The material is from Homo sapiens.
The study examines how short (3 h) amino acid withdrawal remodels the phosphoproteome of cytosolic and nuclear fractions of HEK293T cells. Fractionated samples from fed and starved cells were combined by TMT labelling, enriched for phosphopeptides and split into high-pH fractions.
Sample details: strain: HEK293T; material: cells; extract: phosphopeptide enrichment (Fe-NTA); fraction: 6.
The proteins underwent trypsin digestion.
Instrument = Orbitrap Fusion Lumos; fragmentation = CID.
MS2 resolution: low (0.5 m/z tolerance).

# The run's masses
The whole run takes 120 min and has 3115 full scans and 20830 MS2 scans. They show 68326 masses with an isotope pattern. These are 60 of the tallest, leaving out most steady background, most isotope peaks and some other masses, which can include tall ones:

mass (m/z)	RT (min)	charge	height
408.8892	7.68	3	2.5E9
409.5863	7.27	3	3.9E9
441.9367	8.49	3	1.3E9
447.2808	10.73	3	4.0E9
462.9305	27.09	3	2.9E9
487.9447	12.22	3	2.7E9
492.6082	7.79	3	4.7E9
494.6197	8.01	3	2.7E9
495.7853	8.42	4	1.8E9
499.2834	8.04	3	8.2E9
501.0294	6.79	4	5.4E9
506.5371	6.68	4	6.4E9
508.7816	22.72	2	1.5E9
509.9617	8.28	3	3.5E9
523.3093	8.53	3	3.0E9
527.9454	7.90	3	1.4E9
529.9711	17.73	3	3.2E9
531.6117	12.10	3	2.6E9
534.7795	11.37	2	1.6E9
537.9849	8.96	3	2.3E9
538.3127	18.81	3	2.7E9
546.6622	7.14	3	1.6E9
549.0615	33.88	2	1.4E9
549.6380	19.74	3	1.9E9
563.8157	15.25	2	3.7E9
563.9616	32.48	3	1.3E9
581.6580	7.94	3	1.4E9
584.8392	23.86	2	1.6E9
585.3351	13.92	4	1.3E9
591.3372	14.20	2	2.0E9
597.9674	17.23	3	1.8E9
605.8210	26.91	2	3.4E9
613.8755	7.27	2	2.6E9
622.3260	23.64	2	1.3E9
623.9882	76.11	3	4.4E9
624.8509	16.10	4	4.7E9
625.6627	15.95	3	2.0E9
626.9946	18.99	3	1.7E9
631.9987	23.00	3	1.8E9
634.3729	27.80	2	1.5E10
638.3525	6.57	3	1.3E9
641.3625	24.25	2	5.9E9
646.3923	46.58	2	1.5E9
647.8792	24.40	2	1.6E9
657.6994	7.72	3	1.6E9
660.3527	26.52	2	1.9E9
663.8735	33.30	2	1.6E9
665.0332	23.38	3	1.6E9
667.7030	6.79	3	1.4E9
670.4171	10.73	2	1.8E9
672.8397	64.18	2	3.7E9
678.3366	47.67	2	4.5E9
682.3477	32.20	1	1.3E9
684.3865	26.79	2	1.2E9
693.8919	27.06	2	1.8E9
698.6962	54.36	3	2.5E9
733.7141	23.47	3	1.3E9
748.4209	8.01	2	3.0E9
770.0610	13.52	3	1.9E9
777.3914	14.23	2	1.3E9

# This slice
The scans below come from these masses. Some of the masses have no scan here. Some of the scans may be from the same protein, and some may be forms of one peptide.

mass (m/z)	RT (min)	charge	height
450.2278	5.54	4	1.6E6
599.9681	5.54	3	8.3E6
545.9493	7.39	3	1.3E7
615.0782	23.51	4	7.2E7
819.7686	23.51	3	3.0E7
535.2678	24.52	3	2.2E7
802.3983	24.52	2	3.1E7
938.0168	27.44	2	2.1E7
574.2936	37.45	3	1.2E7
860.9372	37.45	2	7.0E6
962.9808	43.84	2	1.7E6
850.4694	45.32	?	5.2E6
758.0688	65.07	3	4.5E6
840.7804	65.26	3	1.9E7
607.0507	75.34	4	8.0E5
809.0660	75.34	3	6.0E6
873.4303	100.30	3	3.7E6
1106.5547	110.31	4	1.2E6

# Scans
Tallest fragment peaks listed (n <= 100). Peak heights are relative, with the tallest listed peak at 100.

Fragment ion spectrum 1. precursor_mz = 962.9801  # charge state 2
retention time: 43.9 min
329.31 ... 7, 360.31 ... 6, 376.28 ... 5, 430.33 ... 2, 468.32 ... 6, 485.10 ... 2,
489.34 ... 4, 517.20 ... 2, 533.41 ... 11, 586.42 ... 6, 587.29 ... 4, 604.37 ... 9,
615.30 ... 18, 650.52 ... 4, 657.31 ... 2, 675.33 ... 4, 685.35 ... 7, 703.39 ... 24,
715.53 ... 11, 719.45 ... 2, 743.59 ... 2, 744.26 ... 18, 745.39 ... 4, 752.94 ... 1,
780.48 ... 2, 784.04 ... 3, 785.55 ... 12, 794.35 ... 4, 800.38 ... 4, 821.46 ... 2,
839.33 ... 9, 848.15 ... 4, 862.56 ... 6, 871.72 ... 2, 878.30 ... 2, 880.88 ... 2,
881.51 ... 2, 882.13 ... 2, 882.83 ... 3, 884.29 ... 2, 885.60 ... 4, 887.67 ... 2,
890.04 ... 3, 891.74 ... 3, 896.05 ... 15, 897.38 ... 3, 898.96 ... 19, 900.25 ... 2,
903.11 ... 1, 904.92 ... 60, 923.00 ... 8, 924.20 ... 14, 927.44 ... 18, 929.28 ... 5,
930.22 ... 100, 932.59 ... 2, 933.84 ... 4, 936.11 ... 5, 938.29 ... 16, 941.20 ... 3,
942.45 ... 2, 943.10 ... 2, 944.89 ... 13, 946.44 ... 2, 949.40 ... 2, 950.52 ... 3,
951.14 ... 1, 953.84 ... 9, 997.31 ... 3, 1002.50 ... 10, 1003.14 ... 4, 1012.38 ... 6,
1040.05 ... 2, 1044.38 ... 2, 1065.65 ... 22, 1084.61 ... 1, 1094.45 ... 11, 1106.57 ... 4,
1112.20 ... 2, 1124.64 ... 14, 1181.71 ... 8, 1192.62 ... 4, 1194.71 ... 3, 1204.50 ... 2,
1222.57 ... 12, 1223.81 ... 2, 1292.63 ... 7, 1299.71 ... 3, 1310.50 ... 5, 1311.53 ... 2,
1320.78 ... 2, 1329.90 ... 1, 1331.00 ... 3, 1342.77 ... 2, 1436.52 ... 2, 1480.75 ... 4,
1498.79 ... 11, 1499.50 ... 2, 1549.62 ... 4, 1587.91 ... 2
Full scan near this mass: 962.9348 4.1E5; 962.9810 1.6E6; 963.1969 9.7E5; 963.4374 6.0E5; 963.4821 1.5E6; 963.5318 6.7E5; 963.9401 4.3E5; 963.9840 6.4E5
Interpretation: [TMT6plex]-VTSSVPLPSGSTSS[Phospho]PGR (75%); or [TMT6plex]-VTSSVPLPSGSTS[Phospho]SPGR (10%)
From: Sorting nexin-17 (SNX17, Q15036)
Peaks accounted for under the best match:
a3+ 489.34
b4+ 604.37
a5+ 675.33
b5-H2O+ 685.35
b5+ 703.39
b6+ 800.38
a7+ 885.60
y9-H2O+ 897.38
precursor-H2O++ 953.84
y10+ 1012.38
y12-H3PO4+ 1124.64
y12-H2O+ 1204.50
y12+ 1222.57
b12+ 1342.77
y16-H3PO4+ or b14-H3PO4+ 1498.79

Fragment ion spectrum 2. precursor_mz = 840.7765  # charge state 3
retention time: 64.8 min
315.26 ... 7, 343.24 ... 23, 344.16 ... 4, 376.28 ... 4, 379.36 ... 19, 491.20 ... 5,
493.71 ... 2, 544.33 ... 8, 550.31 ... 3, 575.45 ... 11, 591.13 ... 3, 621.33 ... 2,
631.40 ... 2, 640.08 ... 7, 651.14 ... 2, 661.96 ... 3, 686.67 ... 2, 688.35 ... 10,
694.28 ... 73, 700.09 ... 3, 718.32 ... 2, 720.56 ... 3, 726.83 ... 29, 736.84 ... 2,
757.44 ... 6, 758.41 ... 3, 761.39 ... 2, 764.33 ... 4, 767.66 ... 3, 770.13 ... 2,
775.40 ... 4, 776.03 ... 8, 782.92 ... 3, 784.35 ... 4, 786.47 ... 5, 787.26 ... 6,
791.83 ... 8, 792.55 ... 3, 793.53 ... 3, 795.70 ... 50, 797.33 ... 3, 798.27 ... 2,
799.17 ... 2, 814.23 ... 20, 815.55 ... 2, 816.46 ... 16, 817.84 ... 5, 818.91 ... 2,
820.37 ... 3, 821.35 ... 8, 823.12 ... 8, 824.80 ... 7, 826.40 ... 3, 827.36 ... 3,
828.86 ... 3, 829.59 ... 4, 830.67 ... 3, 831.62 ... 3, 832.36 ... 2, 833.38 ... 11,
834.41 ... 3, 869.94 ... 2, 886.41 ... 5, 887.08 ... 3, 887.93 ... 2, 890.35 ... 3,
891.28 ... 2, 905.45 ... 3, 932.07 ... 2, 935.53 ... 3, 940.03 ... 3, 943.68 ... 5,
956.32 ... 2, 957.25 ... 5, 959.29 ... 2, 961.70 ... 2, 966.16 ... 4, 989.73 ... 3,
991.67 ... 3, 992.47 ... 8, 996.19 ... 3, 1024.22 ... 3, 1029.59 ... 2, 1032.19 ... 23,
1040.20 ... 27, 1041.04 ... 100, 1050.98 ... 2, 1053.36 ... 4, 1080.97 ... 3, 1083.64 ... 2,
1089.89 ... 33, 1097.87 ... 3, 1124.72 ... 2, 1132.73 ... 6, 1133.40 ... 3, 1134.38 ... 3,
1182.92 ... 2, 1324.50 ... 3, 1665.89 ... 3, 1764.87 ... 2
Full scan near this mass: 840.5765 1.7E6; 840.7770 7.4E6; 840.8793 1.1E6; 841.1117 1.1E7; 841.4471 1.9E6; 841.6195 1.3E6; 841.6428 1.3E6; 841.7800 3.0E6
Interpretation: [TMT6plex]-LPPNLS[Phospho]PTIEYNDGRPAK[TMT6plex] (90%); or [TMT6plex]-LPPNLSPT[Phospho]IEYNDGRPAK[TMT6plex] (10%)
From: Adenomatous polyposis coli protein (APC, P25054)
Peaks accounted for under the best match:
a1+ 315.26
b1+ 343.24
y1+ 376.28
y5++ 379.36
y3+ 544.33
y8++ 575.45
y9++ 640.08
y16-H2O+++ or y10-NH3++ 688.35
y16+++ or y17-H3PO4+++ 694.28
y17+++ 726.83
y5+ 757.44
y5+ M+1 758.41
b5+ 764.33
b12-H3PO4++ 776.03
y12++ 795.70
b6-H3PO4+ or b13-H3PO4++ 833.38
y14-H3PO4++ 886.41
y14++ 935.53
b15-H3PO4++ 940.03
y15-H3PO4++ 943.68
b17-H3PO4++ 1024.22
y16-H2O++ 1032.19
y16++ 1041.04
y17++ 1089.89
b13-H3PO4+ 1665.89

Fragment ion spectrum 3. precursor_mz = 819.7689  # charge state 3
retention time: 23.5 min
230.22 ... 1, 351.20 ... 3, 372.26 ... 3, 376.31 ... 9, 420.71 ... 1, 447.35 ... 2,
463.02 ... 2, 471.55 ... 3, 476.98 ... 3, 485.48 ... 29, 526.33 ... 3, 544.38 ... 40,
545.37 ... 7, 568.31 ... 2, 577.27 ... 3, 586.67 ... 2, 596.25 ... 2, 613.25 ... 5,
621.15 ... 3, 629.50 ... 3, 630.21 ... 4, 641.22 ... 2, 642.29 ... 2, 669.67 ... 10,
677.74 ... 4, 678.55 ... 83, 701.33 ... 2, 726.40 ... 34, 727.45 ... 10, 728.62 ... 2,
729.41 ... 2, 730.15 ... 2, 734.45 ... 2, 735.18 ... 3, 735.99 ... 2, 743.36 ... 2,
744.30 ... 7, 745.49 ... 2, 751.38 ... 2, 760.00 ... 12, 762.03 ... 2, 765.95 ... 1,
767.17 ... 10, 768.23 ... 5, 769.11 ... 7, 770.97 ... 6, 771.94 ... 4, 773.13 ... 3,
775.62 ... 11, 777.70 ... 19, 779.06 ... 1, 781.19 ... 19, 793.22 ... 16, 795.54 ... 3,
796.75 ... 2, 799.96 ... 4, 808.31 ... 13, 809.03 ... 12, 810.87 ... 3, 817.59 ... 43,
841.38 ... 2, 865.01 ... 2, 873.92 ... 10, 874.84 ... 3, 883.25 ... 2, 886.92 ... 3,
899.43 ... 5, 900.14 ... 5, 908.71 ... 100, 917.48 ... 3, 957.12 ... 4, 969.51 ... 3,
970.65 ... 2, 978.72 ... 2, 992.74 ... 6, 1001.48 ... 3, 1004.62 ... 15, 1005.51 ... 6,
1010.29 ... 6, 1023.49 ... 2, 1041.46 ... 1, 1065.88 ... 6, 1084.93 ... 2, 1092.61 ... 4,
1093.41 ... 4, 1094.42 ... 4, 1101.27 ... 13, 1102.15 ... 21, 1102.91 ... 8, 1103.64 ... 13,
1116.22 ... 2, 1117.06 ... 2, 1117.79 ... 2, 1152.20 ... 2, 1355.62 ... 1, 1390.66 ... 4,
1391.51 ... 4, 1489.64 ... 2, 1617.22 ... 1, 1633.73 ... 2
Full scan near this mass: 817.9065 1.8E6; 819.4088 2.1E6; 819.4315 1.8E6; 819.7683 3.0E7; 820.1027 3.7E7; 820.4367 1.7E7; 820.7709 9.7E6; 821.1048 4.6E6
Interpretation: [TMT6plex]-K[TMT6plex]RPEPSSDYDLS[Phospho]PAK[TMT6plex] (99%)
From: BCL-6 corepressor (BCOR, Q6W2J9)
Peaks accounted for:
b2++ 372.26
y1+ 376.31
y2+ 447.35
b4++ 485.48
y3-H2O+ 526.33
y3+ 544.38
y3+ M+1 545.37
b7++ 621.15
b8-H2O++ 669.67
b8++ 678.55
y5-H3PO4+ 726.40
y5-H3PO4+ M+1 727.45
b9++ 760.00
b10-H2O++ 808.31
b10++ 817.59
b11++ 873.92
y14-H3PO4++ 886.92
b12-H3PO4++ 908.71
b13-H3PO4++ 957.12
b4+ 969.51
b4+ M+1 970.65
b14-H3PO4++ 992.74
y7-H3PO4+ 1004.62
y7-H3PO4+ M+1 1005.51
y11-H3PO4+ 1390.66
y10+ 1391.51

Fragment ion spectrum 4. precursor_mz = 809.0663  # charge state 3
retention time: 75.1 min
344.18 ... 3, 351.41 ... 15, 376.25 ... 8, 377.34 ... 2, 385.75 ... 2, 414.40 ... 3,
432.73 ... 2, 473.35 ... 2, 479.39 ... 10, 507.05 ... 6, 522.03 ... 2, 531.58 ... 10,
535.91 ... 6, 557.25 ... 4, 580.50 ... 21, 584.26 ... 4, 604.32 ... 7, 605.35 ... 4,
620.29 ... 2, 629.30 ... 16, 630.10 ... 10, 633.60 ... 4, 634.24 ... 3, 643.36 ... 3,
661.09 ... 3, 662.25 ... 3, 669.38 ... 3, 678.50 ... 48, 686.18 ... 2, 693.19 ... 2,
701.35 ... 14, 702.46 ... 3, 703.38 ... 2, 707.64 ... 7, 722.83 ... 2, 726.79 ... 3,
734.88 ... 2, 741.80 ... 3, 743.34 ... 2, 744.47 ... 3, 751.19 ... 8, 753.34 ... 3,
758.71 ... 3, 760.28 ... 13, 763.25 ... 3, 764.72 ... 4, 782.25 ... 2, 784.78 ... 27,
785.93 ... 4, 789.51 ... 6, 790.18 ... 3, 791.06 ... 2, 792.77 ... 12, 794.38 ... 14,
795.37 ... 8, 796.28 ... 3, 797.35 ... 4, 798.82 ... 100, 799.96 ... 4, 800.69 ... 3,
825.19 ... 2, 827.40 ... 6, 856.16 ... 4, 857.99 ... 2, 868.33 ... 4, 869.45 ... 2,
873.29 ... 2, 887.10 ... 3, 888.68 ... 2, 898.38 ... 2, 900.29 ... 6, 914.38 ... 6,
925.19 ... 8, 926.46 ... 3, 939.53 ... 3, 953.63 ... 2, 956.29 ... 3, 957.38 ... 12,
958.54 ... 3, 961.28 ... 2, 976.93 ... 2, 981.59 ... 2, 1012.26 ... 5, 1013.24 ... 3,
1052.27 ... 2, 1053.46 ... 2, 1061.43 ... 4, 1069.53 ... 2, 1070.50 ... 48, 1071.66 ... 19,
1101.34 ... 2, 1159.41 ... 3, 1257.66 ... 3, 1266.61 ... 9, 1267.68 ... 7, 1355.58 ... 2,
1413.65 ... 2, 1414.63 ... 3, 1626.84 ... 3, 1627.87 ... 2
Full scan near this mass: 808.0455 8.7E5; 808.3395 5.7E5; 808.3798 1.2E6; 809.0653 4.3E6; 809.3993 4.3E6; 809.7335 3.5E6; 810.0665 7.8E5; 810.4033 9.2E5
Interpretation: [TMT6plex]-PSDNEQGLPVFSGS[Phospho]PPMK[TMT6plex] (95%)
From: BCL-6 corepressor (BCOR, Q6W2J9)
Peaks accounted for:
y4++ 351.41
y1+ 376.25
y1+ M+1 377.34
y5-H3PO4++ 385.75
b7++ 479.39
y8-H3PO4++ 531.58
y8++ 580.50
b9++ 584.26
y3+ 604.32
y3+ M+1 605.35
y10-H3PO4++ 629.30
b4+ 643.36
y10++ 678.50
y4+ 701.35
y4+ M+1 702.46
b12++ 751.19
y5+ 868.33
y5+ M+1 869.45
b6+ 900.29
y7-H3PO4+ 914.38
b7+ 957.38
b7+ M+1 958.54
y8-H3PO4+ 1061.43
b8+ 1070.50
b8+ M+1 1071.66
y8+ 1159.41
y10-H3PO4+ 1257.66
b10+ 1266.61
b10+ M+1 1267.68
y10+ 1355.58
b11+ 1413.65
b11+ M+1 1414.63
b14-H3PO4+ 1626.84
b14-H3PO4+ M+1 1627.87

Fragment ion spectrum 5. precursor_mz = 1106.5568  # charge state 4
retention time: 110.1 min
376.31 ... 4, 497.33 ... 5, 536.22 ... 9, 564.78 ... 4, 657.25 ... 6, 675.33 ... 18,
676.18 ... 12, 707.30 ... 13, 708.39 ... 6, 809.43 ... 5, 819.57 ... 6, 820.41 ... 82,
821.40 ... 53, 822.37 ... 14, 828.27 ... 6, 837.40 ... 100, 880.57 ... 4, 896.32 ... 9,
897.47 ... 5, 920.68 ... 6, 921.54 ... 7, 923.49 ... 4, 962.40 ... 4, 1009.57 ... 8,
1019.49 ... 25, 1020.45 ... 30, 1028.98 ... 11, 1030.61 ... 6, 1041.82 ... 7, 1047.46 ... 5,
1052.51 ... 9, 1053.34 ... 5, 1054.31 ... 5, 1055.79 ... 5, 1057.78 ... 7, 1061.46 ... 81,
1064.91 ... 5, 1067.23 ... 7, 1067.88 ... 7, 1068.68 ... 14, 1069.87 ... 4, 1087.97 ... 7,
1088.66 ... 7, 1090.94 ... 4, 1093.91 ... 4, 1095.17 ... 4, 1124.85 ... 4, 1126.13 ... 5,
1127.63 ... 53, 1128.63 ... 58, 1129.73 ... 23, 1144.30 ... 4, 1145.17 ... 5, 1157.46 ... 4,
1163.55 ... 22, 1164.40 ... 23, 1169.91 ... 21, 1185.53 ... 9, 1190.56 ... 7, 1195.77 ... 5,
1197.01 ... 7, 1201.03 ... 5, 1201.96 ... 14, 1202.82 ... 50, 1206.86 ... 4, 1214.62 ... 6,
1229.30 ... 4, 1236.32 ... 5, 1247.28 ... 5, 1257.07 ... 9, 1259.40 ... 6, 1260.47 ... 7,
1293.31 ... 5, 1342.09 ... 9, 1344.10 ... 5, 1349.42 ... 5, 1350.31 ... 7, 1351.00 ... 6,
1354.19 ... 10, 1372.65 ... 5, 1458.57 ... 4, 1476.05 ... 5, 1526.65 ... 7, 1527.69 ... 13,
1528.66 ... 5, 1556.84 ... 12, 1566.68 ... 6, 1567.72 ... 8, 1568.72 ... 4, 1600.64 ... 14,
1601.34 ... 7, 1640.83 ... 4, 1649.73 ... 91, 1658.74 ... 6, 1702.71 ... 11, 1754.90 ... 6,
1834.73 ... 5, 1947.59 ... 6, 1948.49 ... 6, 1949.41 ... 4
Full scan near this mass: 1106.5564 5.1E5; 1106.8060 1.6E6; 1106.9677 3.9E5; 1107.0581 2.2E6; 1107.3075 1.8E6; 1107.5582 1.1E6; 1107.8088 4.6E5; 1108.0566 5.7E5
Interpretation: [TMT6plex]-APVPLLPPLPPPPPEPESSEDPTS[Phospho]PPEPQDLSSSVC[Carbamidomethyl]K[TMT6plex] (70%); or [TMT6plex]-APVPLLPPLPPPPPEPES[Phospho]SEDPTSPPEPQDLSSSVC[Carbamidomethyl]K[TMT6plex] (10%); or [TMT6plex]-APVPLLPPLPPPPPEPESSEDPT[Phospho]SPPEPQDLSSSVC[Carbamidomethyl]K[TMT6plex] (10%); or [TMT6plex]-APVPLLPPLPPPPPEPESS[Phospho]EDPTSPPEPQDLSSSVC[Carbamidomethyl]K[TMT6plex] (5%)
From: Methyl-CpG-binding protein 2 (MECP2, P51608)
Peaks accounted for under the best match:
y1+ 376.31
b3+ 497.33
y2+ 536.22
y10++ 675.33
b5+ 707.30
b5+ M+1 708.39
y5+ 809.43
b6+ 820.41
b6+ M+1 821.40
y13++ 837.40
y6+ 896.32
y6+ M+1 897.47
y7+ 1009.57
b9+ 1127.63
y22++ 1342.09
y27++ 1600.64
b29-H3PO4++ 1601.34
b30-H3PO4++ 1658.74

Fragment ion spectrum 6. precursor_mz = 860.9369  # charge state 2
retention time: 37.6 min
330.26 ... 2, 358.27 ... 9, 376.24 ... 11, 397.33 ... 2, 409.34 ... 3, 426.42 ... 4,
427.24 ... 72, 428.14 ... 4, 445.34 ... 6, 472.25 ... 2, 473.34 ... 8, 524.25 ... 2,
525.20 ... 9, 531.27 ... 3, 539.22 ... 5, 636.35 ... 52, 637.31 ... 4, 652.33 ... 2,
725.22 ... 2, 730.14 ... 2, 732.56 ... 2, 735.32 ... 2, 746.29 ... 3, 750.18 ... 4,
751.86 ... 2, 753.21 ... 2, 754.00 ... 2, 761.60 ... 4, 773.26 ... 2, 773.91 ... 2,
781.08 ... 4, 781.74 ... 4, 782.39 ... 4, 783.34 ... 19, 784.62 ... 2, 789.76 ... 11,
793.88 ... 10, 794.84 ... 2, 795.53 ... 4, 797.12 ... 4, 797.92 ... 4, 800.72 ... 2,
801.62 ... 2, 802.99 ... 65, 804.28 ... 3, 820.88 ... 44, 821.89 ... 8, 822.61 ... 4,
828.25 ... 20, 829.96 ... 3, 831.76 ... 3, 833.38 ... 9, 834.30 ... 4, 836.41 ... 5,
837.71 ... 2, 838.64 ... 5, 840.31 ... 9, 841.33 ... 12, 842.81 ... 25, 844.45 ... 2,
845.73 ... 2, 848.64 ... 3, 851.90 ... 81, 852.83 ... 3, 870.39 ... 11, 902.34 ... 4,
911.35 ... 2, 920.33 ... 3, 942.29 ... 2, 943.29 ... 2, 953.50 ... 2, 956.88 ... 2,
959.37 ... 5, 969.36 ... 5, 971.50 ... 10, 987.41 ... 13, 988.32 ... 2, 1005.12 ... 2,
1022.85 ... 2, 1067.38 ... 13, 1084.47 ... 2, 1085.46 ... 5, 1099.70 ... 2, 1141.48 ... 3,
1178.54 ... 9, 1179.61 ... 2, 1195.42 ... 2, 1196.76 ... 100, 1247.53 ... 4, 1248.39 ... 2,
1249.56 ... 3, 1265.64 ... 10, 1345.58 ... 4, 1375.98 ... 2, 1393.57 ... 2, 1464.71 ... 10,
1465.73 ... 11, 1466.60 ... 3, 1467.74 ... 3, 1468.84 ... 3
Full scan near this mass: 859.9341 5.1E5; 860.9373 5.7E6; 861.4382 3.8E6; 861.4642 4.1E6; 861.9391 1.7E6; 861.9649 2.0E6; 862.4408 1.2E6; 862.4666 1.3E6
Interpretation: [TMT6plex]-QS[Phospho]PQTSFPYK[TMT6plex] (99%)
From: MAP7 domain-containing protein 3 (MAP7D3, Q8IWC1)
Peaks accounted for:
a1+ 330.26
b1+ or y1-H2O+ 358.27
y1+ 376.24
b2-H3PO4+ 427.24
b2-H3PO4+ M+1 428.14
b3-H3PO4+ 524.25
b2+ 525.20
y2+ 539.22
y3+ 636.35
y3+ M+1 637.31
b4-H3PO4+ 652.33
b4+ 750.18
y4+ 783.34
b5-H2O+ 833.38
b6-H3PO4+ 840.31
precursor-H2O++ 851.90
y5+ 870.39
b6-H2O+ 920.33
y6-H2O+ 953.50
y6+ 971.50
b7-H3PO4+ 987.41
b7-H3PO4+ M+1 988.32
b7-H2O+ 1067.38
b8-H3PO4+ 1084.47
b7+ 1085.46
y7+ 1099.70
y8-H2O+ 1178.54
y8+ 1196.76
b9-H3PO4+ 1247.53
b9-H3PO4+ M+1 1248.39
y9-H3PO4+ 1265.64

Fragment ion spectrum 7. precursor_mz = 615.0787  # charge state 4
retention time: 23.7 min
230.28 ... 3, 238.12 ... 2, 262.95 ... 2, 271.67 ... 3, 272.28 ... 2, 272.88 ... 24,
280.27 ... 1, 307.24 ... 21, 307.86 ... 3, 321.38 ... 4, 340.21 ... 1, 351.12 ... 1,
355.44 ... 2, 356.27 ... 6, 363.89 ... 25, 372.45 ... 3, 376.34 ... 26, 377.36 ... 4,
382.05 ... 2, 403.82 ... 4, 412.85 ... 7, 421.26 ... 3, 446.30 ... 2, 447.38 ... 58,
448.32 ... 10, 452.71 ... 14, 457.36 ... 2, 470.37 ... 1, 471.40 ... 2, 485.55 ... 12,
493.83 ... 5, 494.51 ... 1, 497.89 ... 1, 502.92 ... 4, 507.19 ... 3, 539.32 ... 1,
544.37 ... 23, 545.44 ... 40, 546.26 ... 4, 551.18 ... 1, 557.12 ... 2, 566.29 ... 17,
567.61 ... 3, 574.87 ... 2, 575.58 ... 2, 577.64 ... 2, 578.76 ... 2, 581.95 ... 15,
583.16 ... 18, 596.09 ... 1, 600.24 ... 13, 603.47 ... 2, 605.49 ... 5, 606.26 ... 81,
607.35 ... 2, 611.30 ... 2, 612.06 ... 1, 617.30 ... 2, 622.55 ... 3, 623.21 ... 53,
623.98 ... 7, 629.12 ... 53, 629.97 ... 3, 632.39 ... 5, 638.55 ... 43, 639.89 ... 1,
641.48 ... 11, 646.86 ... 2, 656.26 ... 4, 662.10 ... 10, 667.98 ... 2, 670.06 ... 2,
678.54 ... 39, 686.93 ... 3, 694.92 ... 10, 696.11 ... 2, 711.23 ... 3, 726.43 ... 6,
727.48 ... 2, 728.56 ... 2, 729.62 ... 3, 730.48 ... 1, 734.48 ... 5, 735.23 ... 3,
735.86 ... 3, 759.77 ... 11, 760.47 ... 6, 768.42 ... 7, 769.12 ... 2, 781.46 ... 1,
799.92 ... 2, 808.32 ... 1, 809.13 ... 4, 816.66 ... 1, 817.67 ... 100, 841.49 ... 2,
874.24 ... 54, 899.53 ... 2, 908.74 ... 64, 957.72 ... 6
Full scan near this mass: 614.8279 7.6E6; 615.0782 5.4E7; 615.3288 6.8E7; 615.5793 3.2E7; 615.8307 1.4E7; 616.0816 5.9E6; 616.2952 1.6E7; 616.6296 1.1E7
Same neutral mass as scan 3, in a different charge state and at about the same time. The peaks in common include that scan's b4++, b8++, b9++, b10++, b11++, y1+, y2+ and y3+.
Interpretation: [TMT6plex]-K[TMT6plex]RPEPSSDYDLS[Phospho]PAK[TMT6plex] (99%)
From: BCL-6 corepressor (BCOR, Q6W2J9)
Peaks accounted for:
y3++ 272.88
y4-H3PO4++ 307.24
y1+ 376.34
y1+ M+1 377.36
y2+ 447.38
y2+ M+1 448.32
b8+++ 452.71
b4++ 485.55
y7-H3PO4++ 502.92
y3+ 544.37
b10+++ 545.44
b11+++ 583.16
y8-H2O++ 600.24
b12-H3PO4+++ 606.26
b8++ 678.54
b14+++ 694.92
b9++ 759.77
b10++ 817.67
y6-H3PO4+ 841.49
b11++ 874.24
b12-H3PO4++ 908.74

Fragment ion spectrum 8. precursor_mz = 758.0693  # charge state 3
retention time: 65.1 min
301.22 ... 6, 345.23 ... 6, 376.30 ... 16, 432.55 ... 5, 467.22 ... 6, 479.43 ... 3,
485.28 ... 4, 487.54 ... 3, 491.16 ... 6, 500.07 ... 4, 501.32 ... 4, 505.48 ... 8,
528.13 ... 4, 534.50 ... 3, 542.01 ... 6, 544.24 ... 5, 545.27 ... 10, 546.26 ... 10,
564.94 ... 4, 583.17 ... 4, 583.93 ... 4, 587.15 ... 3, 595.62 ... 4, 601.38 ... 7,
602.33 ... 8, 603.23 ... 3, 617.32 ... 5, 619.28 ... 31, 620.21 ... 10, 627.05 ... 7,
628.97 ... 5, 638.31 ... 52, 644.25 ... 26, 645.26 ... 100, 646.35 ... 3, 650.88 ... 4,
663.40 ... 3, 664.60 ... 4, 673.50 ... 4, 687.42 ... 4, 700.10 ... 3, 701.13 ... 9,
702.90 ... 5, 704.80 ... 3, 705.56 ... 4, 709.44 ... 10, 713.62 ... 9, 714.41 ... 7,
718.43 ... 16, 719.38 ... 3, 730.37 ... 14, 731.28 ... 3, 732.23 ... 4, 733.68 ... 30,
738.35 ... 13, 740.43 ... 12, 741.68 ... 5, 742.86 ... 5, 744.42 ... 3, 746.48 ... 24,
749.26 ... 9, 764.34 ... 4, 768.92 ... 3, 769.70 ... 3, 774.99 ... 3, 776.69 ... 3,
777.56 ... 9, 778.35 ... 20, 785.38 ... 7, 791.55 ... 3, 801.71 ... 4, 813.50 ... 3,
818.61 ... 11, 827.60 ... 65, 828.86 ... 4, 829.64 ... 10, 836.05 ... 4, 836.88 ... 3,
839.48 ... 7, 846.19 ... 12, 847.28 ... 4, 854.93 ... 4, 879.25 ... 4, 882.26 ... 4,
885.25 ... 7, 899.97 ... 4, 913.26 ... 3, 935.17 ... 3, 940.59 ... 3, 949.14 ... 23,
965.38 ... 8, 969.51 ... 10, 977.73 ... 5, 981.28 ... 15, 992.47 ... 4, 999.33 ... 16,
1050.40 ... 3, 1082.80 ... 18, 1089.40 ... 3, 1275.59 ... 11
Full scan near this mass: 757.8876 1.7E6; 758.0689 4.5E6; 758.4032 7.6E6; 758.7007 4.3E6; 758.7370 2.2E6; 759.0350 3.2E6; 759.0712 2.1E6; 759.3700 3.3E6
Interpretation: [TMT6plex]-APS[Phospho]PPPLLTDQQVNEK[TMT6plex] (99%)
From: Disks large homolog 5 (DLG5, Q8TDM6)
Peaks accounted for:
b1+ 301.22
y1+ 376.30
b3-H3PO4+ 467.22
y2+ 505.48
y7++ 545.27
y3-NH3+ 602.33
y3-NH3+ M+1 603.23
y3+ 619.28
y3+ M+1 620.21
b4-H2O+ 644.25
y4+ 718.43
y4+ M+1 719.38
b13-H3PO4++ or b12++ 778.35
b13-H2O++ 818.61
b13++ 827.60
b15++ 949.14
b7+ 969.51
b8+ 1082.80

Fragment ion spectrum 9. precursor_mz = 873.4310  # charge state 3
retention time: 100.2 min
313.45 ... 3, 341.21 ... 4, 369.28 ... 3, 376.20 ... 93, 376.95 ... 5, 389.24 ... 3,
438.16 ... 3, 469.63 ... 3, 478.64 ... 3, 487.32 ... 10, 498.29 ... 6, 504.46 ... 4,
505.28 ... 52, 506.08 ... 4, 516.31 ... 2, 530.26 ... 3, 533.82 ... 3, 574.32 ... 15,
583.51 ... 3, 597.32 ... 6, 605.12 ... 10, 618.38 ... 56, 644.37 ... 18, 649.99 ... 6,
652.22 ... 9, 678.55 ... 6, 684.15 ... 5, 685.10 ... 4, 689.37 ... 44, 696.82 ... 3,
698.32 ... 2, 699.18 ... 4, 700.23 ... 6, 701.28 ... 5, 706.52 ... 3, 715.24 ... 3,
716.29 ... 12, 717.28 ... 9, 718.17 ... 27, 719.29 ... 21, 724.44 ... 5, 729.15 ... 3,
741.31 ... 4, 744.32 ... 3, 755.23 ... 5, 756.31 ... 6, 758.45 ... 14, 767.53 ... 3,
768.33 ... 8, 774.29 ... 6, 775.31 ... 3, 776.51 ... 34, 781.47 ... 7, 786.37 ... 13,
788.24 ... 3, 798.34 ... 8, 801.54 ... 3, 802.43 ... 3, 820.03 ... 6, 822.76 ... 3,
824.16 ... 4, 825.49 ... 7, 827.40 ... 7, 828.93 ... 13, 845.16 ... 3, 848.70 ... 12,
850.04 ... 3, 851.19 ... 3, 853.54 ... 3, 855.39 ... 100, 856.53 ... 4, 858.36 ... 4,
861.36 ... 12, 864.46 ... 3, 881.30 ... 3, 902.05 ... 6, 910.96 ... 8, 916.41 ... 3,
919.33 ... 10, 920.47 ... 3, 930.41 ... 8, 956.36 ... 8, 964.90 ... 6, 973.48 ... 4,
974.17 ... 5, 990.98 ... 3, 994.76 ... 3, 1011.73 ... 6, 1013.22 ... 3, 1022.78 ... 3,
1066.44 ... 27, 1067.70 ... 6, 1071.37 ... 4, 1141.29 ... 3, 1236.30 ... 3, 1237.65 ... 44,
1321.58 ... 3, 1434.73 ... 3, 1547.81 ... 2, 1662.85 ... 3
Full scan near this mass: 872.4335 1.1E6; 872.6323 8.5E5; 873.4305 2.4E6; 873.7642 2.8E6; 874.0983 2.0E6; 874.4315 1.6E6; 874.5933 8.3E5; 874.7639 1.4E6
Interpretation: [TMT6plex]-DSLNEMFPSAILN[Deamidated]GT[Phospho]GSPTK[TMT6plex] (55%); or [TMT6plex]-DSLNEMFPSAILNGTGS[Phospho]PTK[TMT6plex] isolated at M+1 (35%)
From: MAP7 domain-containing protein 3 (MAP7D3, Q8IWC1)
Peaks accounted for under the best match:
y1+ 376.20
y7++ 478.64
y8-H3PO4++ 487.32
y3+ 574.32
y4-NH3+ 644.37
b10-H2O++ 652.22
b11++ or y5+ 718.17
y13-NH3++ or y13-H2O++ 768.33
b12++ 774.29
y13++ 776.51
b5+ 788.24
y7-H3PO4+ 858.36
b15-H3PO4++ 902.05
b6+ 919.33
b6+ M+1 920.47
b16-H3PO4++ 930.41
y7+ 956.36
y8-H3PO4+ 973.48
b7+ 1066.44
b10+ 1321.58
b11+ 1434.73
b12+ 1547.81
b13+ 1662.85

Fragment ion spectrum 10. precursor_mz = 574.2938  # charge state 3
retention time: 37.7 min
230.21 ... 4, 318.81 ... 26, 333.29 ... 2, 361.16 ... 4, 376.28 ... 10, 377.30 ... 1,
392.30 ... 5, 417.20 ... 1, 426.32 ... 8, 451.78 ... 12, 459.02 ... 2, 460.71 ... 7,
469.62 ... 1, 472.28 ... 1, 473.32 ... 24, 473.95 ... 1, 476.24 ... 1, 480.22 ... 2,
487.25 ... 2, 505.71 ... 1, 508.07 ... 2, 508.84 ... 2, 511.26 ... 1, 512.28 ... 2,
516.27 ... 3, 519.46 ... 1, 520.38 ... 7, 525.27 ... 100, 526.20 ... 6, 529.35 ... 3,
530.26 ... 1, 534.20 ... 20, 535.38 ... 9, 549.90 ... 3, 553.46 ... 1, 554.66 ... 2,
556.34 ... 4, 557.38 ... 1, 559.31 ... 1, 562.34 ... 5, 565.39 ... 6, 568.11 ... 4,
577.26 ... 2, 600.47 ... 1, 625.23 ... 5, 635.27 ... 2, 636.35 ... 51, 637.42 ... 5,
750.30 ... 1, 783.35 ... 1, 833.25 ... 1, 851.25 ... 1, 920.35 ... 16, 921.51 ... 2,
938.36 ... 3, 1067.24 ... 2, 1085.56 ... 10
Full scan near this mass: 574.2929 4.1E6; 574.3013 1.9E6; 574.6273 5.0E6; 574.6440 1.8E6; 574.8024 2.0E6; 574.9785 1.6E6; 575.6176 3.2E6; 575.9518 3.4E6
The same neutral mass as scan 6, at another charge and at about the same time. Recurring here: scan 6's b2+, b7+, y1+ and y3+.
Interpretation: [TMT6plex]-QS[Phospho]PQTSFPYK[TMT6plex] (99%)
From: MAP7 domain-containing protein 3 (MAP7D3, Q8IWC1)
Peaks accounted for:
y3++ 318.81
y1+ 376.28
y1+ M+1 377.30
y4++ 392.30
b5++ 426.32
b6-H2O++ 460.71
b2+ 525.27
b2+ M+1 526.20
b7-H2O++ 534.20
y3+ 636.35
y3+ M+1 637.42
b6-H2O+ 920.35
b6-H2O+ M+1 921.51
b6+ 938.36
b7+ 1085.56

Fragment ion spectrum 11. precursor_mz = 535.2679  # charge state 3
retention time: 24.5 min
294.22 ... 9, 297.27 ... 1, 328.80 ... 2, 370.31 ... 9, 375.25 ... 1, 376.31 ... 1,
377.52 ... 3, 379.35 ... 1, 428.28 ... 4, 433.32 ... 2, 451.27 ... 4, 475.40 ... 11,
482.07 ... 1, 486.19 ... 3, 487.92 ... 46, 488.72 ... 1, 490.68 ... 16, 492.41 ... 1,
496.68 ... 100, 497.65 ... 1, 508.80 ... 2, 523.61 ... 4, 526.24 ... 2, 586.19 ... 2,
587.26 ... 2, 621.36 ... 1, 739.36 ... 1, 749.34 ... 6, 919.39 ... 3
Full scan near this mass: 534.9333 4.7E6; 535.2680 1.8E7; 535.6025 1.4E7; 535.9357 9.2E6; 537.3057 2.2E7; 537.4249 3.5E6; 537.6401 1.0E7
Interpretation: [TMT6plex]-M[Oxidation]PFQTS[Phospho]PGGK[TMT6plex] (95%)
From: Methyl-CpG-binding protein 2 (MECP2, P51608)
Peaks accounted for:
y4++ 294.22
y6++ 428.28
y3+ 490.68
y4+ 587.26
b4+ 749.34
b6-H3PO4+ 919.39

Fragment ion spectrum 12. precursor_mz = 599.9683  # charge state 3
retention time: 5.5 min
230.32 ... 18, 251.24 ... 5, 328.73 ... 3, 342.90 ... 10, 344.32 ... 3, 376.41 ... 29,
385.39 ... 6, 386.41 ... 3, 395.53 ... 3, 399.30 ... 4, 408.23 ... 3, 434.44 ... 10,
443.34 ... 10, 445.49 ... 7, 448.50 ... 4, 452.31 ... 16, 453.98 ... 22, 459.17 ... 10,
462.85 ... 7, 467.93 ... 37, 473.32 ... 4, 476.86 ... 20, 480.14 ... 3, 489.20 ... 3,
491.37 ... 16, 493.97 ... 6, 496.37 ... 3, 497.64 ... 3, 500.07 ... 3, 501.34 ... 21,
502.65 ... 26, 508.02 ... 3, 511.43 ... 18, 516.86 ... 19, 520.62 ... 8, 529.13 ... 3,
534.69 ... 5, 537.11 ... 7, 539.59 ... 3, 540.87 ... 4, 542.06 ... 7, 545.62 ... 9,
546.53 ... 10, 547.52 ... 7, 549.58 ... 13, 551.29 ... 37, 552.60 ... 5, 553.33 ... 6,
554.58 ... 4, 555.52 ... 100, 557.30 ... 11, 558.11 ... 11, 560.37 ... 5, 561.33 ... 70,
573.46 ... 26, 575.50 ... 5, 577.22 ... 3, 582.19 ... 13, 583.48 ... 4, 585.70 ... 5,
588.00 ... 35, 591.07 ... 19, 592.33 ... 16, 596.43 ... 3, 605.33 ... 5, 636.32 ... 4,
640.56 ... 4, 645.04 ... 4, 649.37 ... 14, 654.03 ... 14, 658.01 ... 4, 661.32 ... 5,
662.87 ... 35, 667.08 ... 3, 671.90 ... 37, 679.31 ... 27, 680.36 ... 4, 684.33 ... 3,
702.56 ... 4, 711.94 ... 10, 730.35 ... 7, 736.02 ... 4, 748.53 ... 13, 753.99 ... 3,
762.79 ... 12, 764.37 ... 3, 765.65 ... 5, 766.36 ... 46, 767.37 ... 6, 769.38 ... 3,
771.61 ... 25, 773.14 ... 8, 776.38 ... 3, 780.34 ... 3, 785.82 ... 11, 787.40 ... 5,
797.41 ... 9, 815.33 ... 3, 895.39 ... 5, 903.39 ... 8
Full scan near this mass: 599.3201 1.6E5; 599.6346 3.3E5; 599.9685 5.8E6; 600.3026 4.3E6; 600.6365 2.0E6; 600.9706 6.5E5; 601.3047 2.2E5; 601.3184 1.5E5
Interpretation: [TMT6plex]-RDS[Phospho]NLHSSTDK[TMT6plex] (99%)
From: MAP7 domain-containing protein 3 (MAP7D3, Q8IWC1)
Peaks accounted for:
b4-H3PO4++ 342.90
y1+ 376.41
b5-H3PO4++ 399.30
y6++ 452.31
b6-H3PO4++ 467.93
y2+ 491.37
b2+ 501.34
b7-H3PO4++ 511.43
b6++ 516.86
b7-H2O++ 551.29
y3+ 592.33
b9-H3PO4++ 605.33
y9++ 649.37
b10-H3PO4++ 662.87
y4+ 679.31
y4+ M+1 680.36
b4-H3PO4+ 684.33
b10++ 711.94
y5+ 766.36
y5+ M+1 767.37
b5-H3PO4+ 797.41
b5+ 895.39
y6+ 903.39

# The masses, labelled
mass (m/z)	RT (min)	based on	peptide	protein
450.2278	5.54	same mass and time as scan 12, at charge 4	[TMT6plex]-RDS[Phospho]NLHSSTDK[TMT6plex]	MAP7D3
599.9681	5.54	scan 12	[TMT6plex]-RDS[Phospho]NLHSSTDK[TMT6plex]	MAP7D3
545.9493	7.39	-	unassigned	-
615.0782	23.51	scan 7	[TMT6plex]-K[TMT6plex]RPEPSSDYDLS[Phospho]PAK[TMT6plex]	BCOR
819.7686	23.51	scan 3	[TMT6plex]-K[TMT6plex]RPEPSSDYDLS[Phospho]PAK[TMT6plex]	BCOR
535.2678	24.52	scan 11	[TMT6plex]-M[Oxidation]PFQTS[Phospho]PGGK[TMT6plex]	MECP2
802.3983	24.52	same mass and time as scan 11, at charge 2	[TMT6plex]-M[Oxidation]PFQTS[Phospho]PGGK[TMT6plex]	MECP2
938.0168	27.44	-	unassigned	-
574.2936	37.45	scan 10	[TMT6plex]-QS[Phospho]PQTSFPYK[TMT6plex]	MAP7D3
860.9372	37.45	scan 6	[TMT6plex]-QS[Phospho]PQTSFPYK[TMT6plex]	MAP7D3
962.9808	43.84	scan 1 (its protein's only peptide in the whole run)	[TMT6plex]-VTSSVPLPSGSTSS[Phospho]PGR (site uncertain)	SNX17 (rests on one peptide)
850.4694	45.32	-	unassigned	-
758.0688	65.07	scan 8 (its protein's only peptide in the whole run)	[TMT6plex]-APS[Phospho]PPPLLTDQQVNEK[TMT6plex]	DLG5 (rests on one peptide)
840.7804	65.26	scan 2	[TMT6plex]-LPPNLS[Phospho]PTIEYNDGRPAK[TMT6plex] (site uncertain)	APC
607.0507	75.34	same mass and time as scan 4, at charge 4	[TMT6plex]-PSDNEQGLPVFSGS[Phospho]PPMK[TMT6plex]	BCOR
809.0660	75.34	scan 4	[TMT6plex]-PSDNEQGLPVFSGS[Phospho]PPMK[TMT6plex]	BCOR
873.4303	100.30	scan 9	[TMT6plex]-DSLNEMFPSAILN[Deamidated]GT[Phospho]GSPTK[TMT6plex] (modification uncertain)	MAP7D3
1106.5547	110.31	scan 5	[TMT6plex]-APVPLLPPLPPPPPEPESSEDPTS[Phospho]PPEPQDLSSSVC[Carbamidomethyl]K[TMT6plex] (site uncertain)	MECP2

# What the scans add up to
- Scans 3, 4 and 7: 2 peptides of BCL-6 corepressor (BCOR, Q6W2J9). These scans cover residues 1277-1294 and 1399-1413 of its 1755 residues.
- Scans 5 and 11: 2 peptides of Methyl-CpG-binding protein 2 (MECP2, P51608). These scans cover residues 224-233 and 378-414 of its 486 residues.
- Scans 6, 9, 10 and 12: 3 peptides of MAP7 domain-containing protein 3 (MAP7D3, Q8IWC1). These scans cover residues 227-237, 532-541 and 754-773 of its 876 residues.